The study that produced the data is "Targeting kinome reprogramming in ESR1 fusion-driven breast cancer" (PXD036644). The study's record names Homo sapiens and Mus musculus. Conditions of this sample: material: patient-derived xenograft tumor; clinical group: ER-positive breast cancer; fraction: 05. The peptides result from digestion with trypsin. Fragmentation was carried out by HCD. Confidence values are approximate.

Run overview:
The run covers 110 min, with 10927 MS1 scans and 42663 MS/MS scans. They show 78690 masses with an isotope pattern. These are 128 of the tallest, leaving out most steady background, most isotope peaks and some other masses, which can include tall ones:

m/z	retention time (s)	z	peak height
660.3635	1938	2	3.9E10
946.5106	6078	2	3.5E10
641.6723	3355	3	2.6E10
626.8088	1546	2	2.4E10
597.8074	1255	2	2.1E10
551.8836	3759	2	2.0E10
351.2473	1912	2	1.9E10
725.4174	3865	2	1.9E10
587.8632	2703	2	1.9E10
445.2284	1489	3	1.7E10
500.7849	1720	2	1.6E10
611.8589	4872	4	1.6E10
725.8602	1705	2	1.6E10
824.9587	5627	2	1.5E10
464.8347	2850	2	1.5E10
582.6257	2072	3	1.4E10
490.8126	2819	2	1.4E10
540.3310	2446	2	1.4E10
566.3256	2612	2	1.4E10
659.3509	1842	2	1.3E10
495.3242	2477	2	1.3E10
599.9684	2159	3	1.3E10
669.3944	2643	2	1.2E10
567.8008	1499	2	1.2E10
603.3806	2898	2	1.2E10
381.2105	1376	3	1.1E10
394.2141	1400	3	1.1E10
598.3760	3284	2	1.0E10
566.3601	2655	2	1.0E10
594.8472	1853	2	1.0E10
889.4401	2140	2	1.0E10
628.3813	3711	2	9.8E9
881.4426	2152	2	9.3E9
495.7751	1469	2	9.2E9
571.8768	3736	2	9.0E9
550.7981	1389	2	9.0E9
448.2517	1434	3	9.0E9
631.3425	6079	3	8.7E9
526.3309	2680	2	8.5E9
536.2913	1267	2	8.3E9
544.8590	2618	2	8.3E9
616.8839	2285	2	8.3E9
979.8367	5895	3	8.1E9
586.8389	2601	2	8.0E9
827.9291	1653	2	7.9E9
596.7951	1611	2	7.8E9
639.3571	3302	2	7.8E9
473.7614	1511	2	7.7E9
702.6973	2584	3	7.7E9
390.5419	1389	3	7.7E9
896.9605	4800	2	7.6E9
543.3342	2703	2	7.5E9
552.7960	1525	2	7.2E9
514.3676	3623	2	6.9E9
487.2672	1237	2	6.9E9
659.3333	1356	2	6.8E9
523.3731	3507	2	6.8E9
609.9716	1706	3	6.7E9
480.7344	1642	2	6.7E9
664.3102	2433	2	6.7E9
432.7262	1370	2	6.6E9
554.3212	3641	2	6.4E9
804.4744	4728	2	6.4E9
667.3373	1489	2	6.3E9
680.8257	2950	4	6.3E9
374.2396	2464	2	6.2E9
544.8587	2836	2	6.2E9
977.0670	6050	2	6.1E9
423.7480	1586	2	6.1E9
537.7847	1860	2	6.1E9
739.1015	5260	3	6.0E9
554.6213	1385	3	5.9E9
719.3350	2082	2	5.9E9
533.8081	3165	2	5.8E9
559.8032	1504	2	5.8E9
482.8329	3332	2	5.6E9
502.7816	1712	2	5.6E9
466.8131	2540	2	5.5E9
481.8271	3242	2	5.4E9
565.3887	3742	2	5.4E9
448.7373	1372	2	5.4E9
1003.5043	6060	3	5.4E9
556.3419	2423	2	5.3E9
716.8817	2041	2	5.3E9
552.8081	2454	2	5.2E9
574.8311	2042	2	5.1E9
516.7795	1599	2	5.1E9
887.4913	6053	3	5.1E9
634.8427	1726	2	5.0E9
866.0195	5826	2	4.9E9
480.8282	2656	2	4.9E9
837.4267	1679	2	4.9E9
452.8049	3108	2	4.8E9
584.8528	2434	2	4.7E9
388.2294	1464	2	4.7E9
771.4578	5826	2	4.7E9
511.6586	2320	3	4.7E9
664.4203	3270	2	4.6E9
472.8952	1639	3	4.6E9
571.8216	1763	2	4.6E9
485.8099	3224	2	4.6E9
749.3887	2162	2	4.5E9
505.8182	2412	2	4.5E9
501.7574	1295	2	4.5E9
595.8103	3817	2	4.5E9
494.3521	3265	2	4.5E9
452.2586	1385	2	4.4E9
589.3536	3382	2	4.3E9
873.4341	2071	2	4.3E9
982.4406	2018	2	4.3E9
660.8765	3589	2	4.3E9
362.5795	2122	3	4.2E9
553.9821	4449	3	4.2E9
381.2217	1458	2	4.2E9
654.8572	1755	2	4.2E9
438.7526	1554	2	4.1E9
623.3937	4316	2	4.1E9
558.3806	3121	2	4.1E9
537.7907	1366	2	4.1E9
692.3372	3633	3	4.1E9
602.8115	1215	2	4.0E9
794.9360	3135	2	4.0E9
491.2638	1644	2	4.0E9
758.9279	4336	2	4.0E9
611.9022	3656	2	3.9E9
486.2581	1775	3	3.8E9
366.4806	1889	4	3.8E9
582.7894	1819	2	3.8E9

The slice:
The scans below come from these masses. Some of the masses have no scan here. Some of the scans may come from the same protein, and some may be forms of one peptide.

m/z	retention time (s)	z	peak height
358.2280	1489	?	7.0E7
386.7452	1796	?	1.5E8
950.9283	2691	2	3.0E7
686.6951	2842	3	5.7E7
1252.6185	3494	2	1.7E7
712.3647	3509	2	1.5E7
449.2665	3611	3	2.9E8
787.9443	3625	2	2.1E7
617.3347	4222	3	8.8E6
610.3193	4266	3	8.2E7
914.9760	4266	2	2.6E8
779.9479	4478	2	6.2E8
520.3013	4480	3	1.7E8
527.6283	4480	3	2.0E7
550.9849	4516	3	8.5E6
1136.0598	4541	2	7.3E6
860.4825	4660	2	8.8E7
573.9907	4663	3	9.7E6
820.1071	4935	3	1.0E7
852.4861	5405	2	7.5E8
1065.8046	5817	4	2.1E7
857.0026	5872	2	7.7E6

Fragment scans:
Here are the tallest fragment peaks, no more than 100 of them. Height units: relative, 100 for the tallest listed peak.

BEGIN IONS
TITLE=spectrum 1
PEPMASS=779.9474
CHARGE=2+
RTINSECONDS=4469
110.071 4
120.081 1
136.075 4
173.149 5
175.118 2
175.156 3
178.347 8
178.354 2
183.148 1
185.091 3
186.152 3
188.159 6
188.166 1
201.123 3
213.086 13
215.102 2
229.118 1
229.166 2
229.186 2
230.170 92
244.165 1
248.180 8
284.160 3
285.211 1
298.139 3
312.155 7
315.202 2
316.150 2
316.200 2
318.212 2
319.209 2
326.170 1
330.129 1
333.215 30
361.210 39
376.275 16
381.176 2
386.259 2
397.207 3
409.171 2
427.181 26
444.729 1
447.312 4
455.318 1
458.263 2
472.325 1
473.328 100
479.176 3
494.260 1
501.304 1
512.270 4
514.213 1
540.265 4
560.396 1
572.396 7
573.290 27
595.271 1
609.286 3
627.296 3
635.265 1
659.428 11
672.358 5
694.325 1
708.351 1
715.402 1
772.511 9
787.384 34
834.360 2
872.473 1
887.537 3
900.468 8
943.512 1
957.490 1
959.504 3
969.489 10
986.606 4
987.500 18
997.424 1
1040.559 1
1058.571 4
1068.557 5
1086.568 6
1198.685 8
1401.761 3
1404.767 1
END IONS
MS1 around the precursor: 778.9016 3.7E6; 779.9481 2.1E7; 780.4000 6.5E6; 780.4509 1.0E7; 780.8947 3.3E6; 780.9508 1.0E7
Labelled peaks:
376.28	y1 +K(+229.16)
473.33	y2 +P
572.40	y3 +V
659.43	y4 +S
772.51	y5 +I
887.54	y6 +D
986.61	y7 +V
1198.69	y9 +PD
361.21	b1 +(+229.16)-M
458.26	b2 +P
573.29	b3 +D
672.36	b4 +V
787.38	b5 +D
900.47	b6 +I
987.50	b7 +S
1086.57	b8 +V
455.32	y2-H2O
969.49	b7-H2O
1068.56	b8-H2O
333.22	a1
872.47	a6
959.50	a7
1058.57	a8
185.09	int. PD-CO
201.12	int. IS
213.09	int. PD
215.10	int. DV
229.12	int. DI
284.16	int. SVP
298.14	int. DIS-H2O
312.16	int. PDV
316.15	int. DIS
330.13	int. DVD
427.18	int. PDVD
540.27	int. PDVDI
627.30	int. PDVDIS
230.17	whole tag
Potential peptides:
- (+229.16)-MPDVDISVPK(+229.16): firm

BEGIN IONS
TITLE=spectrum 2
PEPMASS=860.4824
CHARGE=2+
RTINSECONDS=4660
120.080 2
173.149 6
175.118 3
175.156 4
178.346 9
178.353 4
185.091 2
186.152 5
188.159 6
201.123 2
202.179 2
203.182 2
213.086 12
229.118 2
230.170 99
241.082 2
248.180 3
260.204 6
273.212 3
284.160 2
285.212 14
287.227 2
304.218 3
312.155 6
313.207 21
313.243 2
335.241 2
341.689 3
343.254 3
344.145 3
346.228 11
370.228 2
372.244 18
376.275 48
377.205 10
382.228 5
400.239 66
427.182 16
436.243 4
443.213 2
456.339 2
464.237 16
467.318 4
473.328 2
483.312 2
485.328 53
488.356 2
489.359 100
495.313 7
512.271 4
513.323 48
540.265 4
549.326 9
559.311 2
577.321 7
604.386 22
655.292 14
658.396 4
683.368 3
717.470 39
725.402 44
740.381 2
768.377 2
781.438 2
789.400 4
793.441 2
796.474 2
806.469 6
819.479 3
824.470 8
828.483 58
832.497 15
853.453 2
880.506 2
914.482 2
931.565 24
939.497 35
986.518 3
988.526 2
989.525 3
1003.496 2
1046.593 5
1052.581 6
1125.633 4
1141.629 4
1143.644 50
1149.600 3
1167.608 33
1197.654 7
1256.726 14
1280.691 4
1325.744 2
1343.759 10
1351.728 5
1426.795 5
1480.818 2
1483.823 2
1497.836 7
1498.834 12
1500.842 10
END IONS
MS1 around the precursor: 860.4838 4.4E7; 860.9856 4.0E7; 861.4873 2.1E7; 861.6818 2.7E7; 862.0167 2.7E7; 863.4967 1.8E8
Labelled peaks:
376.28	y1 +K(+229.16)
489.36	y2 +L
604.39	y3 +D
717.47	y4 +L
832.50	y5 +D
931.57	y6 +V
1046.59	y7 +D
1143.64	y8 +P
1256.73	y9 +L
1343.76	y10 +S
377.21	b1 +(+229.16)-M(+15.99)
464.24	b2 +S
577.32	b3 +L
789.40	b5 +PD
1003.50	b7 +VD
1125.63	y8-H2O
1325.74	y10-H2O
400.24	b2-CH4SO
513.32	b3-CH4SO
559.31	b3-H2O
725.40	b5-CH4SO
824.47	b6-CH4SO
939.50	b7-CH4SO
1052.58	b8-CH4SO
1167.61	b9-CH4SO
1280.69	b10-CH4SO
436.24	a2
549.33	a3
828.48	precursor-CH4SO 2+
312.16	int. PDV
344.15	int. DLD
427.18	int. PDVD
443.21	int. DVDL
540.27	int. PDVDL
655.29	int. PDVDLD
230.17	whole tag
Potential peptides:
- (+229.16)-M(+15.99)SLPDVDLDLK(+229.16): firm

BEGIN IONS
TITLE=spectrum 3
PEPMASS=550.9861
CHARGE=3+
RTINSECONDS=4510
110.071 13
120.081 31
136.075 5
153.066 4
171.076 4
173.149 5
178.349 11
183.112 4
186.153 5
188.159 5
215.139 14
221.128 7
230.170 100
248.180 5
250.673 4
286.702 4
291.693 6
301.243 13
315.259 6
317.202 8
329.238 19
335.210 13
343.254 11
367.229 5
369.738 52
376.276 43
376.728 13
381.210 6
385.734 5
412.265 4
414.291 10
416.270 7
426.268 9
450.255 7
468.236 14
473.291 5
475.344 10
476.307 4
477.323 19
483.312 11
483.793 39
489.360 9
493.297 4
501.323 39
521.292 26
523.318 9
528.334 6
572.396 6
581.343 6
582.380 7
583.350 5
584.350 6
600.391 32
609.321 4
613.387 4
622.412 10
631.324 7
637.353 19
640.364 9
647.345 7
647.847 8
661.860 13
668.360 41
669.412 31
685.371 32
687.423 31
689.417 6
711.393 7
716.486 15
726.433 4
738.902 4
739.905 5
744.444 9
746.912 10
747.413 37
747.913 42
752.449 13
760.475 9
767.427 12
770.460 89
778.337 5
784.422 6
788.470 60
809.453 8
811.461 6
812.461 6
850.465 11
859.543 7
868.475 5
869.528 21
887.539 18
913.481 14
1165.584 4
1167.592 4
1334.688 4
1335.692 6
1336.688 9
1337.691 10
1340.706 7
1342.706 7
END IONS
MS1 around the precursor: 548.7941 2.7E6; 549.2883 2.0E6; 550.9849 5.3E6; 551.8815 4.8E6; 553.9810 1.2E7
Labelled peaks:
376.28	y1 +K(+229.16)
489.36	y2 +L
716.49	y4 +LN
483.79	y6 2+ +LD(+21.98)
661.86	y10 2+
329.24	b1 +(+229.16)-V
416.27	b2 +S
473.29	b3 +G
685.37	b5 +PD
301.24	a1
230.17	whole tag
Potential peptides:
- (+229.16)-VSGPDLDLNLK(+229.16) with a sodium ion in place of a proton (+21.982 Da) (unlocalised): tentative

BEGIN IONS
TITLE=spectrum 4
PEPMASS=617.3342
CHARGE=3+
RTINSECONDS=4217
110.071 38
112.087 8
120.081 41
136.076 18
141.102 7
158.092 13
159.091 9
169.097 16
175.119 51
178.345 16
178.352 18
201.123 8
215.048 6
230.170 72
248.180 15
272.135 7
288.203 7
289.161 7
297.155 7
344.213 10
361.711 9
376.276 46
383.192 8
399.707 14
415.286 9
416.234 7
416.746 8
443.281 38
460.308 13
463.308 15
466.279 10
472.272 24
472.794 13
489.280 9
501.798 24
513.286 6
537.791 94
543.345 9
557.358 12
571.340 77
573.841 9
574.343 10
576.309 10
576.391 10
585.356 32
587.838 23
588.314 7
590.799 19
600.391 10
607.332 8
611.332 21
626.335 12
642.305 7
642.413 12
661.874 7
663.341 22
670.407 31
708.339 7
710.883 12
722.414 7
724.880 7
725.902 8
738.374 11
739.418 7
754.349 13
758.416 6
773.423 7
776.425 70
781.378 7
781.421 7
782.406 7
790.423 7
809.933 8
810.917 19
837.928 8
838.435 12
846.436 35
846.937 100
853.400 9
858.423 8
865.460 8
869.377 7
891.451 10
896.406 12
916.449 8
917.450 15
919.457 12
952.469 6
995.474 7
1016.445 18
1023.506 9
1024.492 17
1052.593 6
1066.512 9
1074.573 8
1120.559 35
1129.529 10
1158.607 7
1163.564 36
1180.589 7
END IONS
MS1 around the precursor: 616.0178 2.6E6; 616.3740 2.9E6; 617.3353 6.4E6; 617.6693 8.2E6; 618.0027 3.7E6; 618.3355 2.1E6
Labelled peaks:
175.12	y1 +R
289.16	y3 +GG
489.28	y5 +SL
576.31	y6 +S
663.34	y7 +S
776.43	y8 +I
1180.59	y12
590.80	y12 2+
782.41	y16 2+
344.21	b2 +(+229.16)-GG
443.28	b3 +V
571.34	b4 +Q
670.41	b5 +V
1074.57	b9
158.09	y1-NH3
272.14	y3-NH3
758.42	y8-H2O
896.41	y9-NH3
995.47	y10-NH3
1066.51	y11-NH3
1163.56	y12-NH3
415.29	a3
543.35	a4
642.41	a5
611.33	precursor-H2O 3+
112.09	Imm-R-NH3
230.17	whole tag
Potential peptides:
- (+229.16)-GGVQVPAVDISSSLGGR with a sodium ion in place of a proton (+21.982 Da) (unlocalised): good

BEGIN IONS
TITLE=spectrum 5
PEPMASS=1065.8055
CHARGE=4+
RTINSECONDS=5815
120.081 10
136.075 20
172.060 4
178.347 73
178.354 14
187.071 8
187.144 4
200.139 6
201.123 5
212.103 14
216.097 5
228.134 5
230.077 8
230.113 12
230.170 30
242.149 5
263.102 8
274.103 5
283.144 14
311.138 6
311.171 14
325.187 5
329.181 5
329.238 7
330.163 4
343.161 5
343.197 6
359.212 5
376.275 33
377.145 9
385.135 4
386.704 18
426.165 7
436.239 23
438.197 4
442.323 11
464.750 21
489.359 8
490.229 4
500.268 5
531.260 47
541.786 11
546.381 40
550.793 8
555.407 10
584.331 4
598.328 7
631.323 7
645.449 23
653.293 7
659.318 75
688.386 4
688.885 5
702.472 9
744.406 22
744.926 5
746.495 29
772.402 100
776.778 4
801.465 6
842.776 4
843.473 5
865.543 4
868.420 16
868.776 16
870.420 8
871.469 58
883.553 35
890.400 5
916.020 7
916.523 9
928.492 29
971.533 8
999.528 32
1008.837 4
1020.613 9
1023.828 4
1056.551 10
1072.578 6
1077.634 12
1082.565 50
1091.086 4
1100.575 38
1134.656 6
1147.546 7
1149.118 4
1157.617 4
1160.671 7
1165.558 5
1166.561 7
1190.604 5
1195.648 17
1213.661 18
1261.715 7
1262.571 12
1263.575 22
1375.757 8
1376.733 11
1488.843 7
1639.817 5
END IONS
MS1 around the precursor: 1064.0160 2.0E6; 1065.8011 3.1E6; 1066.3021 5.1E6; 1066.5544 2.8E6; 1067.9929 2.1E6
Labelled peaks:
376.28	y1 +K(+229.16)
489.36	y2 +L
546.38	y3 +G
645.45	y4 +V
746.50	y5 +T
883.55	y6 +H
1020.61	y7 +H
1077.63	y8 +G
359.21	b1 +(+229.16)-E
531.26	b3 +GD
659.32	b4 +Q
772.40	b5 +I
871.47	b6 +V
928.49	b7 +G
999.53	b8 +A
1100.58	b9 +T
1213.66	b10 +I
1376.73	b11 +Y
865.54	y6-H2O
1160.67	y9-CH4SO
1261.72	y10-CH4SO
1375.76	y11-CH4SO
1488.84	y12-CH4SO
1082.57	b9-H2O
1195.65	b10-H2O
631.32	a4
744.41	a5
843.47	a6
971.53	a8
1072.58	a9
187.07	int. GE
200.14	int. NL-CO
201.12	int. VT
212.10	int. TQ-H2O
216.10	int. QS
228.13	int. NL
230.08	int. DN
230.11	int. TQ
242.15	int. QI
263.10	int. FD
274.10	int. SGE
283.14	int. YF-CO
311.14	int. YF
311.17	int. LQS-H2O
325.19	int. TQL-H2O
329.18	int. LQS
330.16	int. EVT
343.16	int. DNL
343.20	int. TQL
377.15	int. FDN
426.17	int. YFD
490.23	int. FDNL
120.08	Imm-F
136.08	Imm-Y
230.17	whole tag
Potential peptides:
- (+229.16)-EGDQIVGATIYFDNLQSGEVTQLLNTM(+15.99)GHHTVGLK(+229.16): firm

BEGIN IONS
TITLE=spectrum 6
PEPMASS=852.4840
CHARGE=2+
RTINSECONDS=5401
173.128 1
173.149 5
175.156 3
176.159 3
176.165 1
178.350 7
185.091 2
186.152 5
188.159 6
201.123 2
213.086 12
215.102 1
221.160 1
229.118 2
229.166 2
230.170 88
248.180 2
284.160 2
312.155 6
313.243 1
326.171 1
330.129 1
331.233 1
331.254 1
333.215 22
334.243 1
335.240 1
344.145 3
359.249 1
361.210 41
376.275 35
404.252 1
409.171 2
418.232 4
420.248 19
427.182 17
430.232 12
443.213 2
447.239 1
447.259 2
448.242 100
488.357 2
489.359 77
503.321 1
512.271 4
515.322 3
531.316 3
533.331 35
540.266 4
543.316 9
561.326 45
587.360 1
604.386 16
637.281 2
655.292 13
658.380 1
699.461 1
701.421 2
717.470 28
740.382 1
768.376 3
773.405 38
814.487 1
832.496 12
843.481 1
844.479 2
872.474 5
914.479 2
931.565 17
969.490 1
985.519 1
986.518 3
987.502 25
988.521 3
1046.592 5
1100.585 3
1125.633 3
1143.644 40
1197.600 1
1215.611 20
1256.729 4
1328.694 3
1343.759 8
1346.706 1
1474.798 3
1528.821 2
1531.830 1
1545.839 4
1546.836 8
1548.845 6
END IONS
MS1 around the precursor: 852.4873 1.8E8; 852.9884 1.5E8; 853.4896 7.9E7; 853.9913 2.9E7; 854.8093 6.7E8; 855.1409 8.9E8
Compared with scan 2, this peptide measures about 16.00 Da lighter. The peaks in common include that scan's y3, y4, y5, y6, y7, y8, y9 and y10. Shifted by that mass: scan 2's b1 to 361.21, b2 to 448.24, b3 to 561.33, b5 to 773.41, b7 to 987.50.
Labelled peaks:
376.28	y1 +K(+229.16)
489.36	y2 +L
604.39	y3 +D
717.47	y4 +L
832.50	y5 +D
931.57	y6 +V
1046.59	y7 +D
1143.64	y8 +P
1256.73	y9 +L
1343.76	y10 +S
361.21	b1 +(+229.16)-M
448.24	b2 +S
561.33	b3 +L
658.38	b4 +P
773.41	b5 +D
872.47	b6 +V
987.50	b7 +D
1100.59	b8 +L
1215.61	b9 +D
1328.69	b10 +L
359.25	y1-NH3
587.36	y3-NH3
699.46	y4-H2O
814.49	y5-H2O
1125.63	y8-H2O
430.23	b2-H2O
543.32	b3-H2O
969.49	b7-H2O
1197.60	b9-H2O
333.22	a1
420.25	a2
533.33	a3
844.48	a6
843.48	precursor-H2O 2+
173.13	int. SL-CO
185.09	int. PD-CO
201.12	int. SL
213.09	int. PD
215.10	int. DV
229.12	int. DL
312.16	int. PDV
326.17	int. LPD
330.13	int. DVD
344.15	int. DLD
427.18	int. PDVD
443.21	int. DVDL
540.27	int. PDVDL
655.29	int. PDVDLD
230.17	whole tag
Potential peptides:
- (+229.16)-MSLPDVDLDLK(+229.16): firm

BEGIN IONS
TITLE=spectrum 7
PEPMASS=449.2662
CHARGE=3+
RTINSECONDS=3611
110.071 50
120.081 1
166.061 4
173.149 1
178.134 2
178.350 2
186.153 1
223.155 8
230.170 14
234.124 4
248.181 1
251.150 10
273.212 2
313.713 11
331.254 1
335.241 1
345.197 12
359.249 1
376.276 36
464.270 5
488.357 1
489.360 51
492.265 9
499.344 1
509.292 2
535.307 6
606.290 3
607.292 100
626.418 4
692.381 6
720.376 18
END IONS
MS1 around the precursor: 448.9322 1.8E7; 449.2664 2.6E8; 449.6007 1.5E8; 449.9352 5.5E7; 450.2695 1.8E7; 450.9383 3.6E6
Labelled peaks:
376.28	y1 +K(+229.16)
489.36	y2 +L
626.42	y3 +H
313.71	y3 2+
345.20	b1 +(+229.16)-D
492.27	b2 +F
607.29	b3 +D
720.38	b4 +L
359.25	y1-NH3
464.27	a2
692.38	a4
223.16	int. LH-CO
251.15	int. LH
110.07	Imm-H
120.08	Imm-F
230.17	whole tag
Potential peptides:
- (+229.16)-DFDLHLK(+229.16): firm

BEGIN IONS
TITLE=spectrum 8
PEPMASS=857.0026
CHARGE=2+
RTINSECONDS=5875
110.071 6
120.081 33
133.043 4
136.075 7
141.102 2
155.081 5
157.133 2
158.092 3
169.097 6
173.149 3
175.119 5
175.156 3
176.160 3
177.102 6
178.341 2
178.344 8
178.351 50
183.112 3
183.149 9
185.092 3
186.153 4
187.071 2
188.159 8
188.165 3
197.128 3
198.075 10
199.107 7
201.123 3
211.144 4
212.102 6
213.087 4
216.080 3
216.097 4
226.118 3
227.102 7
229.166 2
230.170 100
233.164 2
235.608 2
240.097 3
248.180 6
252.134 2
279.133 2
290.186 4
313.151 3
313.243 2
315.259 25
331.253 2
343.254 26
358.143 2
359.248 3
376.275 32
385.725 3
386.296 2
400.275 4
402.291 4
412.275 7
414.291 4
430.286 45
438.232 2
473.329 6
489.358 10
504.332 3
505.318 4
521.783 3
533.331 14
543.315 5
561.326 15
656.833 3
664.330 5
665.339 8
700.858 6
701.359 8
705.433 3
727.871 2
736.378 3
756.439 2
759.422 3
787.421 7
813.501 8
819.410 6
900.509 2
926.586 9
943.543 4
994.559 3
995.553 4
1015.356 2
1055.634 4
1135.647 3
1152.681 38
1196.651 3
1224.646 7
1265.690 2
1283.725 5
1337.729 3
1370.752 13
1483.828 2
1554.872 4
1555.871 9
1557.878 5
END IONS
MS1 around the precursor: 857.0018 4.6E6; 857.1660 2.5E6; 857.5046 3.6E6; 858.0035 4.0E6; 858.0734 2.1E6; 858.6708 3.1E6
Labelled peaks:
376.28	y1 +K(+229.16)
489.36	y2 +L
813.50	y5 +D(-18.01)LN
926.59	y6 +I
1055.63	y7 +E
1152.68	y8 +P
1283.73	y9 +M
1370.75	y10 +S
343.25	b1 +(+229.16)-I
430.29	b2 +S
561.33	b3 +M
787.42	b5 +PE
900.51	b6 +I
1224.65	b9 +D(-18.01)LN
1337.73	b10 +L
359.25	y1-NH3
1135.65	y8-NH3
412.28	b2-H2O
543.32	b3-H2O
315.26	a1
402.29	a2
533.33	a3
759.42	a5
1196.65	a9
358.14	int. MPE
438.23	int. ID(-18.01)LN
664.33	int. PEID(-18.01)LN
230.17	whole tag
Potential peptides:
- (+229.16)-ISMPEID(-18.01)LNLK(+229.16): good

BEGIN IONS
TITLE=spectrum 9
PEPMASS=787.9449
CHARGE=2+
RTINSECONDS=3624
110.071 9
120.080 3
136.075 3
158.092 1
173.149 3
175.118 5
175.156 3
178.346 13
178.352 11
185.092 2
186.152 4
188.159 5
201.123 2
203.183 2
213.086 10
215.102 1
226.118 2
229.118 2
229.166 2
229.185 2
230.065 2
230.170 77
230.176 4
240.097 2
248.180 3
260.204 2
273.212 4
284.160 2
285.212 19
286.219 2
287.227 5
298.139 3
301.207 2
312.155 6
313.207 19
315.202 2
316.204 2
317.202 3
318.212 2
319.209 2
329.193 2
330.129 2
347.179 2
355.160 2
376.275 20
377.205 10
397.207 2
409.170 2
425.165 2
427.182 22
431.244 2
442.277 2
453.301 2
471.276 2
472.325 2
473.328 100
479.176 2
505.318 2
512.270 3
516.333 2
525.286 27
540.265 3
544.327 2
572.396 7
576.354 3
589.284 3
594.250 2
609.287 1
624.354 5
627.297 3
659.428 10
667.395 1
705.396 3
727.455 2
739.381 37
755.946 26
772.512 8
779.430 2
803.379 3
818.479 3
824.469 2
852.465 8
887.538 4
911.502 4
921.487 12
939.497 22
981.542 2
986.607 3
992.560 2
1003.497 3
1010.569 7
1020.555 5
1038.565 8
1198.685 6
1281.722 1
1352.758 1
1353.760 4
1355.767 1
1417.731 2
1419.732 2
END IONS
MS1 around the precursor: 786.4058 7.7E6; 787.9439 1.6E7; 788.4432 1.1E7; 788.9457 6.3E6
Compared with scan 1, this peptide measures about 15.99 Da heavier. Shared peaks include that scan's y1, y2, y3, y4, y5, y6, y7 and y9. Moved by the same mass: that scan's b1 to 377.21, b3 to 589.28, b5 to 803.38, b7 to 1003.50.
Labelled peaks:
376.28	y1 +K(+229.16)
473.33	y2 +P
572.40	y3 +V
659.43	y4 +S
772.51	y5 +I
887.54	y6 +D
986.61	y7 +V
1198.69	y9 +PD
377.21	b1 +(+229.16)-M(+15.99)
589.28	b3 +PD
803.38	b5 +VD
1003.50	b7 +IS
525.29	b3-CH4SO
624.35	b4-CH4SO
739.38	b5-CH4SO
852.47	b6-CH4SO
939.50	b7-CH4SO
1038.57	b8-CH4SO
755.95	precursor-CH4SO 2+
779.43	precursor-NH3 2+
284.16	int. SVP
312.16	int. PDV
330.13	int. DVD
427.18	int. PDVD
540.27	int. PDVDI
627.30	int. PDVDIS
230.17	whole tag
Potential peptides:
- (+229.16)-M(+15.99)PDVDISVPK(+229.16): firm

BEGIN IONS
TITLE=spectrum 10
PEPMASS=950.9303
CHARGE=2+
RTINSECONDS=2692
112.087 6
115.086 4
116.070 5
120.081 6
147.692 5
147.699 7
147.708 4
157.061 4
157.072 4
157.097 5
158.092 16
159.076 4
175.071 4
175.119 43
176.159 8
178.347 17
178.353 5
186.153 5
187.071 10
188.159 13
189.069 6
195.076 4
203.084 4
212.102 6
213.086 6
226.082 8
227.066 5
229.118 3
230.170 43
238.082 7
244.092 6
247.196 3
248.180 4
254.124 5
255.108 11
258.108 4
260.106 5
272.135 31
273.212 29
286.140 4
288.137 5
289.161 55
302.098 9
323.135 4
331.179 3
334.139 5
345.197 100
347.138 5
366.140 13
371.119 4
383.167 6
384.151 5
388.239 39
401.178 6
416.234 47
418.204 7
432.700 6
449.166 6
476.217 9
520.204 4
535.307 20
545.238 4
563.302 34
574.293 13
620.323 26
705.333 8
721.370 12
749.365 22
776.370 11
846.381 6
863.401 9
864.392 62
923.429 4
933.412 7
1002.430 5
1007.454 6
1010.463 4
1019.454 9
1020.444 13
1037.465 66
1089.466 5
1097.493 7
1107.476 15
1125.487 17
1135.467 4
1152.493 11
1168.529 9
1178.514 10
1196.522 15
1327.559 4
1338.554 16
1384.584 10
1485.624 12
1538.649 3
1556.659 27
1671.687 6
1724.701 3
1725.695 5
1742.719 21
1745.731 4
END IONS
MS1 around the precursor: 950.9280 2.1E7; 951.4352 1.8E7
Labelled peaks:
175.12	y1 +R
289.16	y2 +N
418.20	y3 +E
574.29	y5 +GV
705.33	y6 +M
776.37	y7 +A
863.40	y8 +S
1037.47	y10 +SS
1152.49	y11 +D
1338.55	y13 +GE
1485.62	y14 +F
1556.66	y15 +A
345.20	b1 +(+229.16)-D
416.23	b2 +A
563.30	b3 +F
620.32	b4 +G
749.37	b5 +E
864.39	b6 +D
1125.49	b9 +SSS
1196.52	b10 +A
1327.56	b11 +M
1384.58	b12 +G
158.09	y1-NH3
272.14	y2-NH3
401.18	y3-NH3
1019.45	y10-H2O
1135.47	y11-NH3
1538.65	y15-H2O
846.38	b6-H2O
933.41	b7-H2O
1020.44	b8-H2O
1107.48	b9-H2O
1178.51	b10-H2O
388.24	a2
535.31	a3
721.37	a5
1097.49	a9
1168.53	a10
157.06	int. SS-H2O
157.10	int. GV
159.08	int. SA
175.07	int. SS
187.07	int. GE
189.07	int. MG
203.08	int. AM
226.08	int. EN-H2O
229.12	int. VE
244.09	int. EN
260.11	int. AMG
286.14	int. GVE
288.14	int. MGV
302.10	int. GED
334.14	int. FGE
347.14	int. SAMG
449.17	int. FGED
112.09	Imm-R-NH3
120.08	Imm-F
230.17	whole tag
Potential peptides:
- (+229.16)-DAFGEDSSSAMGVENR: firm

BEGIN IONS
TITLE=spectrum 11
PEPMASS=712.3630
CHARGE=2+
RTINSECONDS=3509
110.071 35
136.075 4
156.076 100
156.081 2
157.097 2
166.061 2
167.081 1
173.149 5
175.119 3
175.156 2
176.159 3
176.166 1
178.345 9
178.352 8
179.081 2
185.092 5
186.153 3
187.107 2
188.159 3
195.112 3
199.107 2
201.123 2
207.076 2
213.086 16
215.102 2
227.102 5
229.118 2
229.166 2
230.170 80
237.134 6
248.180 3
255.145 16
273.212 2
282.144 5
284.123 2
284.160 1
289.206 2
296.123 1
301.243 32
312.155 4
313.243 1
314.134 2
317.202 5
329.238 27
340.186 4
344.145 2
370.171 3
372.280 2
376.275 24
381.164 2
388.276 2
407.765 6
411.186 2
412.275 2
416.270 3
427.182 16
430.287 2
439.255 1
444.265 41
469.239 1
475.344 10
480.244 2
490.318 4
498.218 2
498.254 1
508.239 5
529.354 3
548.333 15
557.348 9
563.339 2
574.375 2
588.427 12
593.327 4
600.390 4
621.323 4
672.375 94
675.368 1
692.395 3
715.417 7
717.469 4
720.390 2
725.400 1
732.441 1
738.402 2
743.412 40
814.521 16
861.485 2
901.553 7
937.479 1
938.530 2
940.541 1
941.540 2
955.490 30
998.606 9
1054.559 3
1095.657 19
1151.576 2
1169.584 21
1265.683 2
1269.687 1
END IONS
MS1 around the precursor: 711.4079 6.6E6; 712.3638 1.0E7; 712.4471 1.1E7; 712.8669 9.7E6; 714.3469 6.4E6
Labelled peaks:
156.08	y1 +H
255.15	y2 +V
370.17	y3 +D
469.24	y4 +V
329.24	b1 +(+229.16)-V
444.27	b2 +D
557.35	b3 +I
672.38	b4 +D
743.41	b5 +A
955.49	b7 +PD
1054.56	b8 +V
1169.58	b9 +D
237.13	y2-H2O
725.40	b5-H2O
937.48	b7-H2O
1151.58	b9-H2O
301.24	a1
416.27	a2
529.35	a3
715.42	a5
185.09	int. PD-CO
187.11	int. DV-CO
201.12	int. DI-CO
213.09	int. PD
215.10	int. DV
229.12	int. DI
284.12	int. DAP
312.16	int. PDV
344.15	int. DID
427.18	int. PDVD
110.07	Imm-H
230.17	whole tag
Potential peptides:
- (+229.16)-VDIDAPDVDVH: firm

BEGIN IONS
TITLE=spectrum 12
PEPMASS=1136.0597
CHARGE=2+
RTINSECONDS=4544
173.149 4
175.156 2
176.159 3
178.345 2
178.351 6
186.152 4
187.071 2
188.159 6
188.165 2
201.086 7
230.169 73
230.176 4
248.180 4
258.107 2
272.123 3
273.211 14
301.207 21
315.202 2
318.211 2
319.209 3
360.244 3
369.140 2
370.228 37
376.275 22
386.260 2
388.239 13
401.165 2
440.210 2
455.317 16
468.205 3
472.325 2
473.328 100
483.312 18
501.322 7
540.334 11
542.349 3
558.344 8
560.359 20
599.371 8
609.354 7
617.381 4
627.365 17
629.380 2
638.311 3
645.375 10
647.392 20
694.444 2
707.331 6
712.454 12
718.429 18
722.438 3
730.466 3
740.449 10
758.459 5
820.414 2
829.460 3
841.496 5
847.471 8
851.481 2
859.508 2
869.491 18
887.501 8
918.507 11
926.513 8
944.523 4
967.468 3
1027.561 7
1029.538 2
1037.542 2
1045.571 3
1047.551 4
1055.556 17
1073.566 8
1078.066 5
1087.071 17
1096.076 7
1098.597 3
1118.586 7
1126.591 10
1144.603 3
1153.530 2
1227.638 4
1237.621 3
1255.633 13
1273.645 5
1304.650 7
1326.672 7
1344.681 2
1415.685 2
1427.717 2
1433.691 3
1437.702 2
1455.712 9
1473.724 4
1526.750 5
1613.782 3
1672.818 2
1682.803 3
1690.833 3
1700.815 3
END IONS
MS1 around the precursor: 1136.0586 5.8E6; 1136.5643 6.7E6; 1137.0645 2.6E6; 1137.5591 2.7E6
Labelled peaks:
376.28	y1 +K(+229.16)
473.33	y2 +P
560.36	y3 +S
647.39	y4 +S
718.43	y5 +A
847.47	y6 +E
918.51	y7 +A
1047.55	y8 +E
1118.59	y9 +A
1304.65	y11 +GE
1433.69	y12 +E
1690.83	y15 +GSL
301.21	b1 +(+229.16)-A
468.21	b2 +S(+79.97)
638.31	b4 +LG
967.47	b7 +SLE
1153.53	b9 +GE
455.32	y2-H2O
542.35	y3-H2O
629.38	y4-H2O
829.46	y6-H2O
1029.54	y8-H2O
1415.69	y12-H2O
1672.82	y15-H2O
370.23	b2-H3PO4
483.31	b3-H3PO4
540.33	b4-H3PO4
627.37	b5-H3PO4
707.33	b5-H2O
740.45	b6-H3PO4
820.41	b6-H2O
869.49	b7-H3PO4
926.51	b8-H3PO4
1055.56	b9-H3PO4
1126.59	b10-H3PO4
1255.63	b11-H3PO4
1326.67	b12-H3PO4
1455.71	b13-H3PO4
1526.75	b14-H3PO4
1613.78	b15-H3PO4
1700.82	b16-H3PO4
273.21	a1
440.21	a2
1087.07	precursor-H3PO4 2+
187.07	int. EG
201.09	int. EA
258.11	int. GEA
272.12	int. AEA
401.17	int. EAEA
230.17	whole tag
Potential peptides:
- (+229.16)-AS(+79.97)LGSLEGEAEAEASSPK(+229.16): firm

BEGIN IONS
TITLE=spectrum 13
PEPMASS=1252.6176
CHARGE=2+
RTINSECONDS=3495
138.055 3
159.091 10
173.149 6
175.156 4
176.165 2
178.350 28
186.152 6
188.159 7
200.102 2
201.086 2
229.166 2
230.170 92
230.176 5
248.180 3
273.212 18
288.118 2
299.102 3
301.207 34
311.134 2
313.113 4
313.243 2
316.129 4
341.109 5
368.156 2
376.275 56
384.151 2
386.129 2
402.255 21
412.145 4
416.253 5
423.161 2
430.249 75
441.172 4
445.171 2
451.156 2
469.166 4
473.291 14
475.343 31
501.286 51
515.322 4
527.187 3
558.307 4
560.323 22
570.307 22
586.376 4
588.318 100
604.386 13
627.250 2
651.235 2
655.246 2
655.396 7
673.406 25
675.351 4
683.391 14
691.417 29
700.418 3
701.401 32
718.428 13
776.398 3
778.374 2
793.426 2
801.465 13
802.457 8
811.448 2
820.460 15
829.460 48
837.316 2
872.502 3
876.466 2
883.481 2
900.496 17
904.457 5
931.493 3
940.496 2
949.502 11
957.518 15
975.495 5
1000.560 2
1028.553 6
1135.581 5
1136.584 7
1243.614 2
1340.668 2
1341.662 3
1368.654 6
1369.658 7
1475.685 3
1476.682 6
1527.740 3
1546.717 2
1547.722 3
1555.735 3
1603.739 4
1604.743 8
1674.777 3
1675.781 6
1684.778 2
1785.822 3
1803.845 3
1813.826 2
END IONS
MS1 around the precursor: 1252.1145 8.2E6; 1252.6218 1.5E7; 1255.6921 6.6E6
Labelled peaks: -
Potential peptides: no reliable match

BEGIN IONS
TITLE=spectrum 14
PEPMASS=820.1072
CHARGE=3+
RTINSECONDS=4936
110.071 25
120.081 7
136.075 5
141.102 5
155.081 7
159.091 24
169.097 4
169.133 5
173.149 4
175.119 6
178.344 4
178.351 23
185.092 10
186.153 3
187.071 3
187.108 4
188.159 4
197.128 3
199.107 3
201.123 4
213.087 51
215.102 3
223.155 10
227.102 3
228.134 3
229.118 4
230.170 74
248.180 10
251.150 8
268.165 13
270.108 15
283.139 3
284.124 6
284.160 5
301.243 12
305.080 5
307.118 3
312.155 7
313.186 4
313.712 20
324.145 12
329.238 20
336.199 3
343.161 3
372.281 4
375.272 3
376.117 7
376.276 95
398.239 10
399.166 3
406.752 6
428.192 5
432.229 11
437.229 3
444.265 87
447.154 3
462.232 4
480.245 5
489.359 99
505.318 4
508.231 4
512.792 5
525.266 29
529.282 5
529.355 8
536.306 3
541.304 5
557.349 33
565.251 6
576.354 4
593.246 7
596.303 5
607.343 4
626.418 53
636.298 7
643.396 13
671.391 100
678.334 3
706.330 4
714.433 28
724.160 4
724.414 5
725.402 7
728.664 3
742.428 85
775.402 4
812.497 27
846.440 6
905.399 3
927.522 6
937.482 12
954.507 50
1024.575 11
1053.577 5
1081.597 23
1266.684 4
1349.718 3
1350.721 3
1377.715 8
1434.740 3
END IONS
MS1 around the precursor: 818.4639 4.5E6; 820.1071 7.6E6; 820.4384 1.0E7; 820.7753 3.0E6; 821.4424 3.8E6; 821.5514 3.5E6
Labelled peaks:
376.28	y1 +K(+229.16)
489.36	y2 +L
626.42	y3 +H
313.71	y3 2+
812.50	y4 +W
406.75	y4 2+
927.52	y5 +D
1024.58	y6 +P
512.79	y6 2+
1081.60	y7 +G
541.30	y7 2+
329.24	b1 +(+229.16)-V
444.27	b2 +D
557.35	b3 +I
1377.72	b11
1434.74	b12 +G
398.24	y4-NH3 2+
301.24	a1
529.36	a3
1349.72	a11
141.10	int. AP-CO
155.08	int. GP
169.10	int. AP
185.09	int. PD-CO
187.11	int. DV-CO
201.12	int. IS
213.09	int. PD
215.10	int. DV
223.16	int. HL-CO
229.12	int. DI
251.15	int. HL
270.11	int. GPD
284.12	int. APD
312.16	int. PDV
324.15	int. WH
399.17	int. PDW
437.23	int. WHL
110.07	Imm-H
159.09	Imm-W
230.17	whole tag
1350.72	a11 isotope
Potential peptides:
- (+229.16)-VDISAPDVDVHGPDWHLK(+229.16): firm

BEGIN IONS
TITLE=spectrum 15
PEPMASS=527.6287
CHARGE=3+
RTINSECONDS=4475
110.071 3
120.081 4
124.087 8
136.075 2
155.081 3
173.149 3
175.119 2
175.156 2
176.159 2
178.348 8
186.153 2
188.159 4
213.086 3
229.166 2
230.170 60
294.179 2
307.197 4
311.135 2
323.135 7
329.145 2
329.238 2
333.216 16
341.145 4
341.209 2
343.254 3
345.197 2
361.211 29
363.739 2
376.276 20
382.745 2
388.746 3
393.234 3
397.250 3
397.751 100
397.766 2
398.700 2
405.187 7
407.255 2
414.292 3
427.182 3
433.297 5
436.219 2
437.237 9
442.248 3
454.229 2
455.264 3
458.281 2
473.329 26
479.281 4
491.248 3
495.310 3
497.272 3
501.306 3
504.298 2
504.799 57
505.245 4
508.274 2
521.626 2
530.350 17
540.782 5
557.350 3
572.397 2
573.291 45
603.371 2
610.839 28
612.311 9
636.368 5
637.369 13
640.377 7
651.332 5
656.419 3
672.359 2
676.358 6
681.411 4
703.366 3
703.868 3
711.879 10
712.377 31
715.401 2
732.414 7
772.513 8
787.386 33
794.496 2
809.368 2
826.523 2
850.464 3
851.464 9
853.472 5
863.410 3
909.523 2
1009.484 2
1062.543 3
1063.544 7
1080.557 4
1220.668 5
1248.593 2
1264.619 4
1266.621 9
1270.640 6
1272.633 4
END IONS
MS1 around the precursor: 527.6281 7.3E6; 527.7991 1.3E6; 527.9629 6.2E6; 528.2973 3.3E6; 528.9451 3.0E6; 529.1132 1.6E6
Labelled peaks: -
Potential peptides: not identified

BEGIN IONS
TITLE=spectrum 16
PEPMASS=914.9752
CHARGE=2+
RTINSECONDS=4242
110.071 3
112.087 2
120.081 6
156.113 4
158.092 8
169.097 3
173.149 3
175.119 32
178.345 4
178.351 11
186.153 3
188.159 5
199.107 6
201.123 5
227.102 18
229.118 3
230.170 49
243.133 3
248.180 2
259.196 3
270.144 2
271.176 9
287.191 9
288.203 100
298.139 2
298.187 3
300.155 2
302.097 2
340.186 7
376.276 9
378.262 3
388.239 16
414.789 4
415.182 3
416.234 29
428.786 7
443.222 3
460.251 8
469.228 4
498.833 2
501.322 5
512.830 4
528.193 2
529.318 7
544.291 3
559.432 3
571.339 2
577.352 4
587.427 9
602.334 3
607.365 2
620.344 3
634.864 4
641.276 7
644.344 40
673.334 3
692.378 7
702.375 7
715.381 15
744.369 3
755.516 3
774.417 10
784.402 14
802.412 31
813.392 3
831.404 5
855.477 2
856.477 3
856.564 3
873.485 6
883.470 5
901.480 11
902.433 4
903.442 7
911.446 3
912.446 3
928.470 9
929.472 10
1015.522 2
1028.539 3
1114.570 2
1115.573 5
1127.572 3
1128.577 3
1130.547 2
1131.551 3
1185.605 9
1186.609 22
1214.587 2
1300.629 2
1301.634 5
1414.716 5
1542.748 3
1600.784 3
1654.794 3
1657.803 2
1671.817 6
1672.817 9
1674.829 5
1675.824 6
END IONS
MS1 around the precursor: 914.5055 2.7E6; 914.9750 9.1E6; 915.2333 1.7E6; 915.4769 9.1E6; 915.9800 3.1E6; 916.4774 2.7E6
Labelled peaks:
175.12	y1 +R
288.20	y2 +L
460.25	y4 +GD
702.38	y6 +LE
928.47	y8 +PE
1114.57	y10 +SV
1185.61	y11 +A
1300.63	y12 +D
1542.75	y14 +EI
287.19	b1 +(+229.16)-G
416.23	b2 +E
529.32	b3 +I
644.34	b4 +D
715.38	b5 +A
802.41	b6 +S
901.48	b7 +V
1127.57	b9 +PE
158.09	y1-NH3
271.18	y2-NH3
443.22	y4-NH3
911.45	y8-NH3
784.40	b6-H2O
883.47	b7-H2O
259.20	a1
388.24	a2
501.32	a3
774.42	a6
873.49	a7
199.11	int. PE-CO
201.12	int. ID-CO
227.10	int. PE
229.12	int. ID
243.13	int. EI
300.16	int. IDA
302.10	int. EGD
340.19	int. PEL
415.18	int. LEGD
469.23	int. PELE
641.28	int. PELEGD
112.09	Imm-R-NH3
230.17	whole tag
912.45	y8-NH3 isotope
929.47	y8 isotope
1128.58	b9 isotope
Potential peptides:
- (+229.16)-GEIDASVPELEGDLR: firm

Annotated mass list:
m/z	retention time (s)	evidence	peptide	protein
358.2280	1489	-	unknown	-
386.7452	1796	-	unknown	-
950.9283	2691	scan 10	(+229.16)-DAFGEDSSSAMGVENR	NOP58
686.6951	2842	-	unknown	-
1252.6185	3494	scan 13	unknown	-
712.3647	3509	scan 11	(+229.16)-VDIDAPDVDVH	AHNAK
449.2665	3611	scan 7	(+229.16)-DFDLHLK(+229.16)	AHNAK
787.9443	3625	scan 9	(+229.16)-M(+15.99)PDVDISVPK(+229.16)	AHNAK
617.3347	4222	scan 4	(+229.16)-GGVQVPAVDISSSLGGR plus a sodium ion in place of a proton (+21.982 Da), site not determined	AHNAK
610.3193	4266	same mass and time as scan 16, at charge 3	(+229.16)-GEIDASVPELEGDLR	AHNAK
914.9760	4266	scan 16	(+229.16)-GEIDASVPELEGDLR	AHNAK
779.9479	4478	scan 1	(+229.16)-MPDVDISVPK(+229.16)	AHNAK
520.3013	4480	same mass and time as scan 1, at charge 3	(+229.16)-MPDVDISVPK(+229.16)	AHNAK
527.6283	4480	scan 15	unknown	-
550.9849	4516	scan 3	(+229.16)-VSGPDLDLNLK(+229.16) with a sodium ion in place of a proton (+21.982 Da); the site is not settled (only a guess)	AHNAK, if the peptide is right
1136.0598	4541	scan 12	(+229.16)-AS(+79.97)LGSLEGEAEAEASSPK(+229.16)	AHNAK
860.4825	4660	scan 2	(+229.16)-M(+15.99)SLPDVDLDLK(+229.16)	AHNAK
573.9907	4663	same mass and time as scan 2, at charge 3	(+229.16)-M(+15.99)SLPDVDLDLK(+229.16)	AHNAK
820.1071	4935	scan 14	(+229.16)-VDISAPDVDVHGPDWHLK(+229.16)	AHNAK
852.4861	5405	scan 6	(+229.16)-MSLPDVDLDLK(+229.16)	AHNAK
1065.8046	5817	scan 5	(+229.16)-EGDQIVGATIYFDNLQSGEVTQLLNTM(+15.99)GHHTVGLK(+229.16)	AHNAK
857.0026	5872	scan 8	(+229.16)-ISMPEID(-18.01)LNLK(+229.16)	AHNAK

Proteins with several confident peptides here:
- Scans 1, 2, 4, 5, 6, 7, 8, 9, 11, 12, 14 and 16: 10 peptides of Neuroblast differentiation-associated protein AHNAK (AHNAK, Q09666). These scans cover residues 51-85, 271-287, 731-741, 1067-1077, 1364-1381, 1797-1811, 2583-2589, 3293-3303, 5145-5154 and 5748-5765 of its 5890 residues. Scan 3 may belong here too.